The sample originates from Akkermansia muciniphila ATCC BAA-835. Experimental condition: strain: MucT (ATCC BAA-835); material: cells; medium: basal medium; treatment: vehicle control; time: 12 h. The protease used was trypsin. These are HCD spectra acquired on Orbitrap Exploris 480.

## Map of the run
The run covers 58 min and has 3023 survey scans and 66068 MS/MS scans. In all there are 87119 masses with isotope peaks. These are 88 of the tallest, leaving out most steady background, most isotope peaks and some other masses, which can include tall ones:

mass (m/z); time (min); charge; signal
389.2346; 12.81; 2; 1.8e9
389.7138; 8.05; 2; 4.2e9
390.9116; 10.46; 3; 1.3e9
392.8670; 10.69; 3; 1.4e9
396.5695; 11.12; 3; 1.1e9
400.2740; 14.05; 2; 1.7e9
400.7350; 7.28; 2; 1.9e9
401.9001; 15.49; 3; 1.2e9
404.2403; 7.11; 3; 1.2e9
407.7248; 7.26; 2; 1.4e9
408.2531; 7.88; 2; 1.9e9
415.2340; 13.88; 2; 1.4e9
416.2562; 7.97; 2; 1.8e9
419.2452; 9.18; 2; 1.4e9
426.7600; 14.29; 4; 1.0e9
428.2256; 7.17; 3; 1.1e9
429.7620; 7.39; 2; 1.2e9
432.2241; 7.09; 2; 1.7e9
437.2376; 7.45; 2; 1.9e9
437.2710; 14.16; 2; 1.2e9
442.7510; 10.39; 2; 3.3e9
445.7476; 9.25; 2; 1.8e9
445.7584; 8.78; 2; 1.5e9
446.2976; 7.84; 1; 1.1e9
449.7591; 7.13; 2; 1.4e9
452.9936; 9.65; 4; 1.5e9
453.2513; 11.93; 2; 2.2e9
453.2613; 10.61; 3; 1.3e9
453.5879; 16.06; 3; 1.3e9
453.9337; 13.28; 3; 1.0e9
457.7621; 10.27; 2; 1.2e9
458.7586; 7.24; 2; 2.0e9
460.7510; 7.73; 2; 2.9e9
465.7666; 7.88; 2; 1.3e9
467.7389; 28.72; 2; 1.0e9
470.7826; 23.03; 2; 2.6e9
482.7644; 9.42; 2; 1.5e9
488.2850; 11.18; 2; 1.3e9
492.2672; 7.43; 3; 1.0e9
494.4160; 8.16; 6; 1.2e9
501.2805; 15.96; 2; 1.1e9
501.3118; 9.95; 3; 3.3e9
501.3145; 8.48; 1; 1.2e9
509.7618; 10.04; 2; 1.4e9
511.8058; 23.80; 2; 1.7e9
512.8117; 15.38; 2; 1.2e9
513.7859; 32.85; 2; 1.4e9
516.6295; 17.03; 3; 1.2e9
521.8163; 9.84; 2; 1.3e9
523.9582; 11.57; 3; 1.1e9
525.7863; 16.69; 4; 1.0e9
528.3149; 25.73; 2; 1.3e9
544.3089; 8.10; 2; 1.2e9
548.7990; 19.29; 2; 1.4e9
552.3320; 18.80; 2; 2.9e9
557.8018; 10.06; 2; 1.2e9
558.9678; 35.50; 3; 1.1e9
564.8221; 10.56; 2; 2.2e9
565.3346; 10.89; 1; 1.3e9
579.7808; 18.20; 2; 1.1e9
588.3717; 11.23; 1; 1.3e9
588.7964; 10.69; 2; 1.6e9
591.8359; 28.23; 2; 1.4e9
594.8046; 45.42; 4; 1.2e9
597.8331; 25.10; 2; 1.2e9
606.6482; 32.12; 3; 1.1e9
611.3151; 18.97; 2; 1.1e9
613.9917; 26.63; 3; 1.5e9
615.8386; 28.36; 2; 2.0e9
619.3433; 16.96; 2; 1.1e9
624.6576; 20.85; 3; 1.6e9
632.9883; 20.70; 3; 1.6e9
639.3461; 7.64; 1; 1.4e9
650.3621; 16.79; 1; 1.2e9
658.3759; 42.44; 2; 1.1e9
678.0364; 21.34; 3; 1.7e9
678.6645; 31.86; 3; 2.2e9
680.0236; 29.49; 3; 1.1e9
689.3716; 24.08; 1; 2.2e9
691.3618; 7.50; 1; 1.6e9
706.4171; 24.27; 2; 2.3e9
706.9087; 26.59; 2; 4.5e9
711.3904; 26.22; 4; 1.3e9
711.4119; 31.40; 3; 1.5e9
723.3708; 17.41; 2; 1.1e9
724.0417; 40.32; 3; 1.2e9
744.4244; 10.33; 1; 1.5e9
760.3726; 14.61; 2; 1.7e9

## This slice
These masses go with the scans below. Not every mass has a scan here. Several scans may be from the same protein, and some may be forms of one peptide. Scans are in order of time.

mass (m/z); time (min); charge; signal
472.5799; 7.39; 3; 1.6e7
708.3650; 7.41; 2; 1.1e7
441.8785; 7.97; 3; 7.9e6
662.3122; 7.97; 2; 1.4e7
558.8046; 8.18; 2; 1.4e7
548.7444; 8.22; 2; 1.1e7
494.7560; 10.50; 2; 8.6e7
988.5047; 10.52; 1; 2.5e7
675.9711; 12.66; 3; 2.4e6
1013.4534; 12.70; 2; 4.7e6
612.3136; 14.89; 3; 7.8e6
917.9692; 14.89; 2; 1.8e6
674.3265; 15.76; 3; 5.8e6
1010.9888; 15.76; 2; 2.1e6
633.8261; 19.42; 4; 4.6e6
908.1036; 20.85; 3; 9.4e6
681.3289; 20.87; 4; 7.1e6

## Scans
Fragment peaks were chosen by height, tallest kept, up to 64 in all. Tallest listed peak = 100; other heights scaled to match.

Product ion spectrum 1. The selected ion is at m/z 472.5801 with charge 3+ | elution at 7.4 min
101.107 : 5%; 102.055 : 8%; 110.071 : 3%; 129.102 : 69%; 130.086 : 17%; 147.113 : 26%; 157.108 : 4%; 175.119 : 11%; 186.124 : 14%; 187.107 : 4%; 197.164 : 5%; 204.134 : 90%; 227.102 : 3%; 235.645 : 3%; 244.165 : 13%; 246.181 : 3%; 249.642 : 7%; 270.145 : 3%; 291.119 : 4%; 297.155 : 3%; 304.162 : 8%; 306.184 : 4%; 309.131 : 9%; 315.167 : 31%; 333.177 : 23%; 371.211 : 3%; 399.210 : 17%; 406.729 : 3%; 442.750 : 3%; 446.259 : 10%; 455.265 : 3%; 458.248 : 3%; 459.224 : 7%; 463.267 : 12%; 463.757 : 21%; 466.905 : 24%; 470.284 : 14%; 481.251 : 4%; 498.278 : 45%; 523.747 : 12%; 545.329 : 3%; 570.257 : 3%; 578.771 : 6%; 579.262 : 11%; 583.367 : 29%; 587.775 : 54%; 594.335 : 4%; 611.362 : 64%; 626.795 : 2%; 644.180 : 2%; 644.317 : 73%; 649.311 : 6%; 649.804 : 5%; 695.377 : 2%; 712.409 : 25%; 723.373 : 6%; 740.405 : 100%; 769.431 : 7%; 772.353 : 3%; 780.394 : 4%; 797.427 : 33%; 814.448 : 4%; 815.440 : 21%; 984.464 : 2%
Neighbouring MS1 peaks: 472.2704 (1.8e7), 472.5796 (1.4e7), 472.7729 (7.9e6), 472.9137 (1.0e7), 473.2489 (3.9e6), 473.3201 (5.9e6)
Assigned peaks:
  175.119 y(1)
  304.162 y(2)
  459.224 y(7)++
  523.747 y(8)++
  587.775 y(9)++
  644.317 y(10)++
  157.108 y(1)-H2O
  772.353 y(6)-NH3
  578.771 y(9)-H2O++
  579.262 y(9)-NH3++
  101.107 a(1)
  466.905 prec-NH3+++
  102.055 E immonium
What it could be:
1) KLQEQAEREER - 99%
Protein: Peptidase M60 domain-containing protein (Amuc_1514, B2ULE8)
Probably co-isolated: RNQVIEGK, charge 2, m/z 472.27; its peaks: y(1) 147.113, y(2) 204.134, y(3) 333.177, b(3) 399.210, y(4) 446.259, b(4) 498.278, y(5) 545.329, b(5) 611.362, b(6) 740.405, b(7) 797.427

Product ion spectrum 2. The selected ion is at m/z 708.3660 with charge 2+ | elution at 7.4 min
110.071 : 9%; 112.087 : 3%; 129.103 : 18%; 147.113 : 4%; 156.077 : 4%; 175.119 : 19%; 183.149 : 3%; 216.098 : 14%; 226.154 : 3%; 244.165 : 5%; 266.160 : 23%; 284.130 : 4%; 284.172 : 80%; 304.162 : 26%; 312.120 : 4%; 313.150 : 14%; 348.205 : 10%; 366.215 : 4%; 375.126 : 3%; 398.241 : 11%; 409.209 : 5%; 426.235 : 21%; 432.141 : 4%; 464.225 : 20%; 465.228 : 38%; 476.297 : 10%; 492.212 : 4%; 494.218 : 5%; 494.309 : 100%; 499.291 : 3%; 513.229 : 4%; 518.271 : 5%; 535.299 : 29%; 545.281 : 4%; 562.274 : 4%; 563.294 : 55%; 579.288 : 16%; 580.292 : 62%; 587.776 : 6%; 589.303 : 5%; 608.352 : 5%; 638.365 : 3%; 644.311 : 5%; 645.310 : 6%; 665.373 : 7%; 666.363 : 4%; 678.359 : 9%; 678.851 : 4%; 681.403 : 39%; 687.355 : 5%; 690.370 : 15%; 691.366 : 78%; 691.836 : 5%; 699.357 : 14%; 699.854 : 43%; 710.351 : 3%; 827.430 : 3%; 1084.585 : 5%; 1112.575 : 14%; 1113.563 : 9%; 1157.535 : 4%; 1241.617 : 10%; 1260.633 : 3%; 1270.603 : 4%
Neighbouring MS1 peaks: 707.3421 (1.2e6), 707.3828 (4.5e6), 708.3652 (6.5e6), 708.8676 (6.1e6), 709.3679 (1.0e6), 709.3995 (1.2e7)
Same neutral mass as scan 1, at another charge and at about the same time. Recurring here: scan 1's y(1), y(2), y(9)++ and y(10)++.
Assigned peaks:
  175.119 y(1)
  304.162 y(2)
  589.303 y(4)
  587.776 y(9)++
  644.311 y(10)++
  499.291 b(4)
  827.430 b(7)
  1112.575 b(9)
  1241.617 b(10)
  1157.535 y(9)-NH3
  1270.603 y(10)-NH3
  699.357 prec-H2O++
  699.854 prec-NH3++
  112.087 R-NH3 immonium
What it could be:
1) KLQEQAEREER - 99%
Protein: Peptidase M60 domain-containing protein (Amuc_1514, B2ULE8)

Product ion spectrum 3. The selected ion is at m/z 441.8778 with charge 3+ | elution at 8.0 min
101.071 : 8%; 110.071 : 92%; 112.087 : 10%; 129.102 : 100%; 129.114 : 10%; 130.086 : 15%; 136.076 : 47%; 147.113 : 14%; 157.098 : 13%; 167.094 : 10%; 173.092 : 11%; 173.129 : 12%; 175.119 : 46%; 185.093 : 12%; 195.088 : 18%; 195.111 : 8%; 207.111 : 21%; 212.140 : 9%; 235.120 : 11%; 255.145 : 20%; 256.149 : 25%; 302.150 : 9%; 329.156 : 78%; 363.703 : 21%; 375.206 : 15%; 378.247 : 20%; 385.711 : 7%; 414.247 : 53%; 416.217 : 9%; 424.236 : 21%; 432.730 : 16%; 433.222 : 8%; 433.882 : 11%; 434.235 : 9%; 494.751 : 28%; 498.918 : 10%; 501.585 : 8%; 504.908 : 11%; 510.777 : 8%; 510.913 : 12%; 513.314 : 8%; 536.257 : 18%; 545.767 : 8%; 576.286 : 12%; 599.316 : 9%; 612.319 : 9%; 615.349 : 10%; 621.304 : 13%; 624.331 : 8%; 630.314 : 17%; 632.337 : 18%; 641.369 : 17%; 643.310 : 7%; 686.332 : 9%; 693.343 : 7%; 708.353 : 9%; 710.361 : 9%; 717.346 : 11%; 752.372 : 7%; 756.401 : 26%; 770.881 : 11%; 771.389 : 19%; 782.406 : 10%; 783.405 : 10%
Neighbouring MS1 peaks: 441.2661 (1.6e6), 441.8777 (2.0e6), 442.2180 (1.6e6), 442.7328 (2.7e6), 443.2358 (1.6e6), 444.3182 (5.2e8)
Assigned peaks:
  175.119 y(1)
  632.337 y(5)
  416.217 y(7)++
  536.257 y(9)-H2O++
  207.111 a(2)
  101.071 Q immonium
  112.087 R-NH3 immonium
  129.114 R immonium
  136.076 Y immonium
What it could be:
1) AYEEAQEEKAR - 90%
Protein: Peptidase M60 domain-containing protein (Amuc_1514, B2ULE8)

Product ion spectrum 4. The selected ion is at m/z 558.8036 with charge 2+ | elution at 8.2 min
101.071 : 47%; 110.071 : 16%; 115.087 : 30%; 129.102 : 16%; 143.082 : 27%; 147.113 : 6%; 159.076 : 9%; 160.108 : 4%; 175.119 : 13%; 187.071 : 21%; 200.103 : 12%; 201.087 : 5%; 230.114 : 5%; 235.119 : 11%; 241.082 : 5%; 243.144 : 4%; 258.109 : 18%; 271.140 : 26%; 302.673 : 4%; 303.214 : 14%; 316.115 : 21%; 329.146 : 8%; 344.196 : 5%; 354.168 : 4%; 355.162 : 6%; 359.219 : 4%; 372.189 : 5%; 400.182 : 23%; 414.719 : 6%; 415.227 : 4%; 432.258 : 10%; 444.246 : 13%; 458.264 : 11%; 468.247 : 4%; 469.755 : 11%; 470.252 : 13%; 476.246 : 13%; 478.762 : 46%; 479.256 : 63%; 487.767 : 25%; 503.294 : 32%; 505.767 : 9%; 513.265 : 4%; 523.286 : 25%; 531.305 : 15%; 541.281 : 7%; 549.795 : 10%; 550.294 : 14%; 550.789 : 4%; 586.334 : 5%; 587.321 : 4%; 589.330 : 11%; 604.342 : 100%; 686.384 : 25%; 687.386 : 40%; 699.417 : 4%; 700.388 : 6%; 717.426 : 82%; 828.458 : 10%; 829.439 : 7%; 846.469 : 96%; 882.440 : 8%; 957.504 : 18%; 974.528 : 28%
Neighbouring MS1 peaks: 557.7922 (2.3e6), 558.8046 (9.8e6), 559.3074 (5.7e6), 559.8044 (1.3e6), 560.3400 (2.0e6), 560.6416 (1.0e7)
Assigned peaks:
  147.113 y(1)
  303.214 y(2)
  432.258 y(3)
  503.294 y(4)
  604.342 y(5)
  302.673 y(5)++
  717.426 y(6)
  359.219 y(6)++
  846.469 y(7)
  974.528 y(8)
  487.767 y(8)++
  523.286 y(9)++
  143.082 b(2)
  271.140 b(3)
  400.182 b(4)
  513.265 b(5)
  129.102 y(1)-H2O
  415.227 y(3)-NH3
  586.334 y(5)-H2O
  587.321 y(5)-NH3
  699.417 y(6)-H2O
  828.458 y(7)-H2O
  829.439 y(7)-NH3
  957.504 y(8)-NH3
  478.762 y(8)-H2O++
  479.256 y(8)-NH3++
  115.087 a(2)
  243.144 a(3)
  372.189 a(4)
  549.795 prec-H2O++
  550.294 prec-NH3++
  200.103 internal AQ
  201.087 internal AE
  230.114 internal QE-CO
  258.109 internal QE
  329.146 internal AQE
  101.071 Q immonium
What it could be:
1) AAQELTAERK - 99%
Protein: Peptidase M60 domain-containing protein (Amuc_1514, B2ULE8)

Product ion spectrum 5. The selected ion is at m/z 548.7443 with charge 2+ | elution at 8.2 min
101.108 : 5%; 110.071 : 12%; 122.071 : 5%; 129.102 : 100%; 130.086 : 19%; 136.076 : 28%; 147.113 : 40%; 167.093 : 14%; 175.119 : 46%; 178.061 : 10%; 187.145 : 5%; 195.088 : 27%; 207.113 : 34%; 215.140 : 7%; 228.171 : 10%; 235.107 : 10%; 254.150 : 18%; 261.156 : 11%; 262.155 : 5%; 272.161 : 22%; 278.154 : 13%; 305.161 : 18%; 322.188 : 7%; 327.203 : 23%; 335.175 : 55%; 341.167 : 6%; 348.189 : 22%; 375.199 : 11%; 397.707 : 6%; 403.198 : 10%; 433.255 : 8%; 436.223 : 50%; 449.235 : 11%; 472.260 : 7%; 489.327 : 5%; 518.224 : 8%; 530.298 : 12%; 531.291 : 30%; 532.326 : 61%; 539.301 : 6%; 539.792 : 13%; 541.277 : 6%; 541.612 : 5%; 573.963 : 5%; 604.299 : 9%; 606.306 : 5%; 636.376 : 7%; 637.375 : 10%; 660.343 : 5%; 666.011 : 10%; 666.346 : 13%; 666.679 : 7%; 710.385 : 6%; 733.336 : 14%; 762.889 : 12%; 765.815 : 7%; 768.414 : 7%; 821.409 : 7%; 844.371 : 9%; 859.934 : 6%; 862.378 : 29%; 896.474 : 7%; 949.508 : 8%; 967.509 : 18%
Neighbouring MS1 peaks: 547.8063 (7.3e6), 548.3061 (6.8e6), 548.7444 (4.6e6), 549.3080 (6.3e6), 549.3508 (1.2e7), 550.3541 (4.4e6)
Assigned peaks:
  147.113 y(1)
  604.299 y(5)
  733.336 y(6)
  862.378 y(7)
  235.107 b(2)
  129.102 y(1)-H2O
  130.086 y(1)-NH3
  844.371 y(7)-H2O
  207.113 a(2)
  101.108 K immonium
  136.076 Y immonium
What it could be:
1) AYEEAQEEK - 99%
Protein: Peptidase M60 domain-containing protein (Amuc_1514, B2ULE8)

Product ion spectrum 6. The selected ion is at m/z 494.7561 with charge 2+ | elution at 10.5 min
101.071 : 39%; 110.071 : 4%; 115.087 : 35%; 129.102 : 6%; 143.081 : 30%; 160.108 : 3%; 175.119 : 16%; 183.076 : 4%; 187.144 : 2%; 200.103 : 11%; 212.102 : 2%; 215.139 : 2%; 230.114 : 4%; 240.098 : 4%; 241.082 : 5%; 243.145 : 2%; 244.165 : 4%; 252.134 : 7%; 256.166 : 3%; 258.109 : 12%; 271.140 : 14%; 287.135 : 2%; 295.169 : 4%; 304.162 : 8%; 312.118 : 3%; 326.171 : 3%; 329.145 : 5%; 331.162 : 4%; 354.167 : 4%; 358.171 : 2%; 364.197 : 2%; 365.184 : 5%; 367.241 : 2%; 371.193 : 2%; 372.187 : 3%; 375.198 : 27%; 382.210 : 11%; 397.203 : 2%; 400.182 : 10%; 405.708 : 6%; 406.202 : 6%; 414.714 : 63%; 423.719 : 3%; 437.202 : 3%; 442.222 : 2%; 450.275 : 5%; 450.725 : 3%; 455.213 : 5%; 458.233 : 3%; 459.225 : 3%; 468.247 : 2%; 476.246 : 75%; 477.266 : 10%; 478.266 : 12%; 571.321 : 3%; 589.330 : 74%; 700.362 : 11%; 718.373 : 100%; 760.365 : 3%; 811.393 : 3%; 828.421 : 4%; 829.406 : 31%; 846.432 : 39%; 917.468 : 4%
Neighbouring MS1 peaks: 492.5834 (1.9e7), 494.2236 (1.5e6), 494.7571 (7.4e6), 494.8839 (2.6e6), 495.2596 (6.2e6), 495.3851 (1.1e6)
Relative to scan 4, this peptide measures about 128.09 Da lighter. Shared peaks include that scan's b(2), b(3) and b(4). Moved by the same mass: scan 4's y(2) to 175.119 (y(1) here), y(3) to 304.162 (y(2) here), y(4) to 375.198 (y(3) here), y(5) to 476.246 (y(4) here), y(6) to 589.330 (y(5) here).
Assigned peaks:
  175.119 y(1)
  304.162 y(2)
  375.198 y(3)
  476.246 y(4)
  589.330 y(5)
  295.169 y(5)++
  718.373 y(6)
  846.432 y(7)
  423.719 y(7)++
  917.468 y(8)
  143.081 b(2)
  271.140 b(3)
  400.182 b(4)
  287.135 y(2)-NH3
  358.171 y(3)-NH3
  458.233 y(4)-H2O
  230.114 y(4)-NH3++
  571.321 y(5)-H2O
  700.362 y(6)-H2O
  828.421 y(7)-H2O
  829.406 y(7)-NH3
  414.714 y(7)-H2O++
  450.725 y(8)-NH3++
  115.087 a(2)
  243.145 a(3)
  372.187 a(4)
  187.144 internal LT-CO
  200.103 internal AQ
  215.139 internal LT
  240.098 internal QE-H2O
  258.109 internal QE
  329.145 internal AQE
  371.193 internal QEL
  101.071 Q immonium
What it could be:
1) AAQELTAER - 99%
Protein: Peptidase M60 domain-containing protein (Amuc_1514, B2ULE8)

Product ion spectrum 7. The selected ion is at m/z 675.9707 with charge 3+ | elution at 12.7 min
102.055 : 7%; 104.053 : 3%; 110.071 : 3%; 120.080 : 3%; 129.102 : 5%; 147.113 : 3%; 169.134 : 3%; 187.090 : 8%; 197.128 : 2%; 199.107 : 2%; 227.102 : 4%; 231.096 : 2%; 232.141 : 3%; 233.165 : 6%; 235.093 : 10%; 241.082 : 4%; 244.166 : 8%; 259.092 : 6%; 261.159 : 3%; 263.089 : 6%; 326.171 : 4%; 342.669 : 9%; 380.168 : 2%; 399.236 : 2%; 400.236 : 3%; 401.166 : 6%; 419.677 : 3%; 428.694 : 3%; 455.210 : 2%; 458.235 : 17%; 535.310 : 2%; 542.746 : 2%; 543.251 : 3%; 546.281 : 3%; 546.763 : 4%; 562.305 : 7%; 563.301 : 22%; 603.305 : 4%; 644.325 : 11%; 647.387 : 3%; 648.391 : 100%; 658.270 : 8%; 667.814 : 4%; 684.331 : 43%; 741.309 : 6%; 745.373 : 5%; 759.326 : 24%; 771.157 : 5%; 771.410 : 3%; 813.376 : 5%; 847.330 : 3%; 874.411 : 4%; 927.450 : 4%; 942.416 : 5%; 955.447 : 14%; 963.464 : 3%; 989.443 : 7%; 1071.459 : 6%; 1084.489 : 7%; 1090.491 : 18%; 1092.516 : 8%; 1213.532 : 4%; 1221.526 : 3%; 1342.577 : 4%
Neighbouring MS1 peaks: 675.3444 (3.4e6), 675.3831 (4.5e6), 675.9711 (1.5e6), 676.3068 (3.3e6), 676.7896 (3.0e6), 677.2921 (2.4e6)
Assigned peaks:
  232.141 y(2)
  458.235 y(4)
  684.331 y(6)
  342.669 y(6)++
  813.376 y(7)
  942.416 y(8)
  1071.459 y(9)
  543.251 b(4)
  759.326 b(6)
  380.168 b(6)++
  428.694 b(7)++
  955.447 b(8)
  1084.489 b(9)
  542.746 b(9)++
  1213.532 b(10)
  1342.577 b(11)
  741.309 b(6)-H2O
  927.450 a(8)
  326.171 internal PVE
  455.210 internal PVEE
  102.055 E immonium
What it could be:
1) RQEEDTPVEEEPEPEGR - 99%
Protein: Peptidase M60 domain-containing protein (Amuc_1514, B2ULE8)

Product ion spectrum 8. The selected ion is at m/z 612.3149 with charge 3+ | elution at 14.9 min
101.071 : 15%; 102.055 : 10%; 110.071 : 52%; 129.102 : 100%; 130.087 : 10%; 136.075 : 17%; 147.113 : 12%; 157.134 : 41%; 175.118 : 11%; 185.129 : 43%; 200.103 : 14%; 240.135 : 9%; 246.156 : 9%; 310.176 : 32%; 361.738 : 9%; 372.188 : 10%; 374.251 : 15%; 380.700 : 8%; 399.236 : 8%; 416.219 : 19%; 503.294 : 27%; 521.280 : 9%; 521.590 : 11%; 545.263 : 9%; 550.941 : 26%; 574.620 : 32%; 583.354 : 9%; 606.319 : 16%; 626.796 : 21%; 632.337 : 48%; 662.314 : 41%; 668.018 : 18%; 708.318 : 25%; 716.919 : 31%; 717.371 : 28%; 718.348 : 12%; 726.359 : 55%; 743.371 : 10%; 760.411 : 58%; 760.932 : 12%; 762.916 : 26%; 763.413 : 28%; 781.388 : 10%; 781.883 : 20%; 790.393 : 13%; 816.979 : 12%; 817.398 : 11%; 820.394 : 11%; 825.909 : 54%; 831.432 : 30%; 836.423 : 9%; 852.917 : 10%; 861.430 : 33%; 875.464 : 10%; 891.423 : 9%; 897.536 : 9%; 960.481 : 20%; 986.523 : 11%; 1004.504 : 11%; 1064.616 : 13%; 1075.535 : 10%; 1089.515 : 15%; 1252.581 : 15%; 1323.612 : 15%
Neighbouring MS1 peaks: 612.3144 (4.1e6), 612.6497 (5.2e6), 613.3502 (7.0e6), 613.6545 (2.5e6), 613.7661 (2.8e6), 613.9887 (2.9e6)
Compared with scan 3, this peptide measures about 511.31 Da heavier. Shared peaks include scan 3's y(1), y(5) and y(7)++.
Assigned peaks:
  175.118 y(1)
  246.156 y(2)
  374.251 y(3)
  503.294 y(4)
  632.337 y(5)
  380.700 y(6)++
  831.432 y(7)
  416.219 y(7)++
  960.481 y(8)
  1089.515 y(9)
  545.263 y(9)++
  1252.581 y(10)
  626.796 y(10)++
  1323.612 y(11)
  662.314 y(11)++
  726.359 y(12)++
  790.393 y(13)++
  825.909 y(14)++
  550.941 y(14)+++
  861.430 y(15)++
  574.620 y(15)+++
  185.129 b(2)
  583.354 b(6)
  875.464 b(8)
  1004.504 b(9)
  1075.535 b(10)
  743.371 y(6)-NH3
  372.188 y(6)-NH3++
  781.388 y(13)-H2O++
  781.883 y(13)-NH3++
  817.398 y(14)-NH3++
  852.917 y(15)-NH3++
  157.134 a(2)
  200.103 internal AQ
  399.236 internal AAQK
  101.071 Q immonium
  102.055 E immonium
  136.075 Y immonium
What it could be:
1) LAAQKAYEEAQEEKAR - 99%
Protein: Peptidase M60 domain-containing protein (Amuc_1514, B2ULE8)

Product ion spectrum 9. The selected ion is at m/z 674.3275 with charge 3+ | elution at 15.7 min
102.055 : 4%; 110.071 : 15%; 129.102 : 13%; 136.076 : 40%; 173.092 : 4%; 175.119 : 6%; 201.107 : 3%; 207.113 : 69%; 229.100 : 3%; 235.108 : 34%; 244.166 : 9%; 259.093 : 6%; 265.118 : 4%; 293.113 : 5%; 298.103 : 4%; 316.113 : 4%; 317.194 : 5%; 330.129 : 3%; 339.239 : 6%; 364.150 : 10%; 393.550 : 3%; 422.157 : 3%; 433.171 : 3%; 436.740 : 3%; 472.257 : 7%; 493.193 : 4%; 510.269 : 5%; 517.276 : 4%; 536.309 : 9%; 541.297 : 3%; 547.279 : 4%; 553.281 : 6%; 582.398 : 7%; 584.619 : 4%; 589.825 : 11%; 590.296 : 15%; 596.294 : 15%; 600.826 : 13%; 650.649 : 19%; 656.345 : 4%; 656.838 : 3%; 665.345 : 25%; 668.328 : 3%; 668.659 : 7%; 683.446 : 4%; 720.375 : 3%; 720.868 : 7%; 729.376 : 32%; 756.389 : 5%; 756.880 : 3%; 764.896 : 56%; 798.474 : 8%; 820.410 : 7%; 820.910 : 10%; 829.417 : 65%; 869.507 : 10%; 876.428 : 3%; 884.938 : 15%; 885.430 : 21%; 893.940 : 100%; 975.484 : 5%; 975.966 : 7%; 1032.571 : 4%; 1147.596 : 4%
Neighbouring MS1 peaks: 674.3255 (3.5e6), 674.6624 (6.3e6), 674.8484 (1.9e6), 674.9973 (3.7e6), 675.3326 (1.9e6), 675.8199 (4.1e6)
Assigned peaks:
  175.119 y(1)
  317.194 y(3)
  517.276 y(5)
  436.740 y(8)++
  472.257 y(9)++
  536.309 y(10)++
  600.826 y(11)++
  665.345 y(12)++
  729.376 y(13)++
  764.896 y(14)++
  829.417 y(15)++
  553.281 y(15)+++
  893.940 y(16)++
  596.294 y(16)+++
  650.649 y(17)+++
  235.108 b(2)
  364.150 b(3)
  493.193 b(4)
  656.345 y(12)-H2O++
  656.838 y(12)-NH3++
  720.375 y(13)-H2O++
  720.868 y(13)-NH3++
  756.389 y(14)-NH3++
  820.410 y(15)-H2O++
  820.910 y(15)-NH3++
  884.938 y(16)-H2O++
  885.430 y(16)-NH3++
  207.113 a(2)
  668.328 prec-H2O+++
  668.659 prec-NH3+++
  259.093 internal EE
  265.118 internal YE-CO
  293.113 internal YE
  330.129 internal EEA
  422.157 internal YEE
  102.055 E immonium
  136.076 Y immonium
What it could be:
1) AYEEAQEEKARQAAEAAR - 99%
Protein: Peptidase M60 domain-containing protein (Amuc_1514, B2ULE8)
Probably co-isolated: EADYADTPLKPK, charge 2, m/z 674.34; its peaks: y(2) 244.166, b(3) 316.113, y(5) 582.398, y(6) 683.446, y(7) 798.474, y(8) 869.507, y(9) 1032.571, y(10) 1147.596

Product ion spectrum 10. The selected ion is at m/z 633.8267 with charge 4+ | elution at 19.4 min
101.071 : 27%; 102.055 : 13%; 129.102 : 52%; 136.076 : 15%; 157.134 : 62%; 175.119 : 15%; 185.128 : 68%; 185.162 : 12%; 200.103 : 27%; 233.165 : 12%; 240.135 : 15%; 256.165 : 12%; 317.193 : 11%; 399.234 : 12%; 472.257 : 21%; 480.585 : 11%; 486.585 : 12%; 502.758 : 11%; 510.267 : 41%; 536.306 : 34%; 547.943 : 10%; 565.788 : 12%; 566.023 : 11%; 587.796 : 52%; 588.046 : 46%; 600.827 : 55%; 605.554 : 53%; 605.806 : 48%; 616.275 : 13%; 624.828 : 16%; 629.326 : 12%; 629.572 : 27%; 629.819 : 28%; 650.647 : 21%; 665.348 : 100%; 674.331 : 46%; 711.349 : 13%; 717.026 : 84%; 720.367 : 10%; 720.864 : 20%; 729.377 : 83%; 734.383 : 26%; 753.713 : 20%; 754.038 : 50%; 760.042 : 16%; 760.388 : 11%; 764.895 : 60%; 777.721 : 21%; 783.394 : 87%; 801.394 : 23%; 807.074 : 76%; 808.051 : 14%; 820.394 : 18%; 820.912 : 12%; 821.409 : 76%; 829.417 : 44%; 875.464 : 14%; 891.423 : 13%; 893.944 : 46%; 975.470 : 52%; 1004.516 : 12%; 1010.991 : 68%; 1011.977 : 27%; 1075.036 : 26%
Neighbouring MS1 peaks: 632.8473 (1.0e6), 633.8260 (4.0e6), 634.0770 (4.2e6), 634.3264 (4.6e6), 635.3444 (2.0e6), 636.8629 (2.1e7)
Relative to scan 9, the neutral mass is about 511.32 Da heavier. Recurring here: scan 9's y(10)++, y(11)++, y(12)++, y(13)++, y(14)++, y(15)++, y(16)++ and y(17)+++. Moved by the same mass: that scan's b(3) to 875.464 (b(8) here).
Assigned peaks:
  175.119 y(1)
  317.193 y(3)
  472.257 y(9)++
  536.306 y(10)++
  600.827 y(11)++
  665.348 y(12)++
  729.377 y(13)++
  486.585 y(13)+++
  764.895 y(14)++
  510.267 y(14)+++
  829.417 y(15)++
  893.944 y(16)++
  975.470 y(17)++
  650.647 y(17)+++
  1010.991 y(18)++
  674.331 y(18)+++
  1075.036 y(19)++
  717.026 y(19)+++
  783.394 y(21)+++
  587.796 y(21)++++
  807.074 y(22)+++
  605.554 y(22)++++
  185.128 b(2)
  256.165 b(3)
  875.464 b(8)
  502.758 b(9)++
  720.367 y(13)-H2O++
  720.864 y(13)-NH3++
  820.912 y(15)-NH3++
  157.134 a(2)
  629.326 prec-H2O++++
  629.572 prec-NH3++++
  200.103 internal AQ
  399.234 internal AAQK
  101.071 Q immonium
  102.055 E immonium
  136.076 Y immonium
  588.046 y(21)++++ 13C
  605.806 y(22)++++ 13C
  629.819 prec-NH3++++ 13C
What it could be:
1) LAAQKAYEEAQEEKARQAAEAAR - 99%
Protein: Peptidase M60 domain-containing protein (Amuc_1514, B2ULE8)

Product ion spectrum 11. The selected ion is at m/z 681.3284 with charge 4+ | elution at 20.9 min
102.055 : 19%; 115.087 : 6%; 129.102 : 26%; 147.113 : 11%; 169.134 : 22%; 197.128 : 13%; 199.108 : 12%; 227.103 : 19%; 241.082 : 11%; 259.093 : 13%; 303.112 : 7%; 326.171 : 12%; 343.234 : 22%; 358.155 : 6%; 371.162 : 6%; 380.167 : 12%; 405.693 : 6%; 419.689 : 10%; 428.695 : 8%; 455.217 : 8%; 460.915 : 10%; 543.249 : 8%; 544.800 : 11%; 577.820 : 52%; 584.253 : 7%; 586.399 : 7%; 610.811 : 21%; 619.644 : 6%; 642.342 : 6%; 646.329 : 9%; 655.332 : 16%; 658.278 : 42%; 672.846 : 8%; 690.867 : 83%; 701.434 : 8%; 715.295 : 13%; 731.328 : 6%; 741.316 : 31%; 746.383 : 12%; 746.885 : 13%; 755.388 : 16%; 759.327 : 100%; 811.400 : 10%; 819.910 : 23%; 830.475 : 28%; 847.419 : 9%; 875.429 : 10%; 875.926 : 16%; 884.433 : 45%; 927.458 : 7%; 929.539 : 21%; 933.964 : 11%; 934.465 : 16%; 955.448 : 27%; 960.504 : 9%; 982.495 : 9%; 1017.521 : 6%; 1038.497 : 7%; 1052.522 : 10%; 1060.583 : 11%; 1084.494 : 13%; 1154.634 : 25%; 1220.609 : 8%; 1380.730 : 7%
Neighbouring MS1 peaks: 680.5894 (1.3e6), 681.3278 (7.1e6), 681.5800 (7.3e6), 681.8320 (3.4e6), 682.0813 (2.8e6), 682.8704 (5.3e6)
Compared with scan 7, this peptide measures about 696.39 Da heavier. The peaks in common include that scan's b(4), b(6), b(6)++, b(7)++, b(8) and b(9). Shifted by that mass, divided by the ion's charge: scan 7's y(4) to 1154.634 (y(10) here), y(6) to 1380.730 (y(12) here), y(6)++ to 690.867 (y(12)++ here).
Assigned peaks:
  147.113 y(1)
  343.234 y(3)
  1154.634 y(10)
  577.820 y(10)++
  642.342 y(11)++
  1380.730 y(12)
  690.867 y(12)++
  460.915 y(12)+++
  755.388 y(13)++
  819.910 y(14)++
  884.433 y(15)++
  933.964 y(16)++
  982.495 y(17)++
  655.332 y(17)+++
  543.249 b(4)
  658.278 b(5)
  759.327 b(6)
  380.167 b(6)++
  428.695 b(7)++
  955.448 b(8)
  1084.494 b(9)
  129.102 y(1)-H2O
  746.383 y(13)-H2O++
  811.400 y(14)-NH3++
  875.429 y(15)-H2O++
  875.926 y(15)-NH3++
  741.316 b(6)-H2O
  371.162 b(6)-H2O++
  419.689 b(7)-H2O++
  731.328 a(6)
  927.458 a(8)
  169.134 internal PV-CO
  197.128 internal PV
  199.108 internal TP
  227.103 internal EP
  241.082 internal EE-H2O
  259.093 internal EE
  326.171 internal PVE
  455.217 internal PVEE
  584.253 internal PVEEE
  102.055 E immonium
  746.885 y(13)-H2O++ 13C
  934.465 y(16)++ 13C
What it could be:
1) RQEEDTPVEEEPEPEGRFPQPVK - 99%
Protein: Peptidase M60 domain-containing protein (Amuc_1514, B2ULE8)
Probably co-isolated: AAGCMVEDGKILR, charge 2, m/z 681.85; its peaks: b(4) 303.112, y(6) 701.434, y(7) 830.475, y(8) 929.539, y(9) 1060.583, y(11) 1220.609

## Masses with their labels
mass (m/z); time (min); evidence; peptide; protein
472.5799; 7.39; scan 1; KLQEQAEREER; Peptidase M60 domain-containing protein (B2ULE8)
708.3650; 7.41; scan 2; KLQEQAEREER; Peptidase M60 domain-containing protein (B2ULE8)
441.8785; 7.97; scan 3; AYEEAQEEKAR; Peptidase M60 domain-containing protein (B2ULE8)
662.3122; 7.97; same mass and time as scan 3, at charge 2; AYEEAQEEKAR; Peptidase M60 domain-containing protein (B2ULE8)
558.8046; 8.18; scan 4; AAQELTAERK; Peptidase M60 domain-containing protein (B2ULE8)
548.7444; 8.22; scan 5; AYEEAQEEK; Peptidase M60 domain-containing protein (B2ULE8)
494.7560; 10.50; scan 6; AAQELTAER; Peptidase M60 domain-containing protein (B2ULE8)
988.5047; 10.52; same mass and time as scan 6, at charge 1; AAQELTAER; Peptidase M60 domain-containing protein (B2ULE8)
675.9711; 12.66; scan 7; RQEEDTPVEEEPEPEGR; Peptidase M60 domain-containing protein (B2ULE8)
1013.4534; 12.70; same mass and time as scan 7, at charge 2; RQEEDTPVEEEPEPEGR; Peptidase M60 domain-containing protein (B2ULE8)
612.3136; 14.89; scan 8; LAAQKAYEEAQEEKAR; Peptidase M60 domain-containing protein (B2ULE8)
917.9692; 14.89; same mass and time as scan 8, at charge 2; LAAQKAYEEAQEEKAR; Peptidase M60 domain-containing protein (B2ULE8)
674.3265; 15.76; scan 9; AYEEAQEEKARQAAEAAR; Peptidase M60 domain-containing protein (B2ULE8)
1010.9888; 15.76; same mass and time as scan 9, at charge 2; AYEEAQEEKARQAAEAAR; Peptidase M60 domain-containing protein (B2ULE8)
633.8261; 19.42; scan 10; LAAQKAYEEAQEEKARQAAEAAR; Peptidase M60 domain-containing protein (B2ULE8)
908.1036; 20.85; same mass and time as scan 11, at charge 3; RQEEDTPVEEEPEPEGRFPQPVK; Peptidase M60 domain-containing protein (B2ULE8)
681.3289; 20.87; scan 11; RQEEDTPVEEEPEPEGRFPQPVK; Peptidase M60 domain-containing protein (B2ULE8)

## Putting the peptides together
- Scans 1, 2, 3, 4, 5, 6, 7, 8, 9, 10 and 11: 10 peptides of Peptidase M60 domain-containing protein (Amuc_1514, B2ULE8). These scans cover residues 57-66, 96-129 and 148-170 of its 660 residues.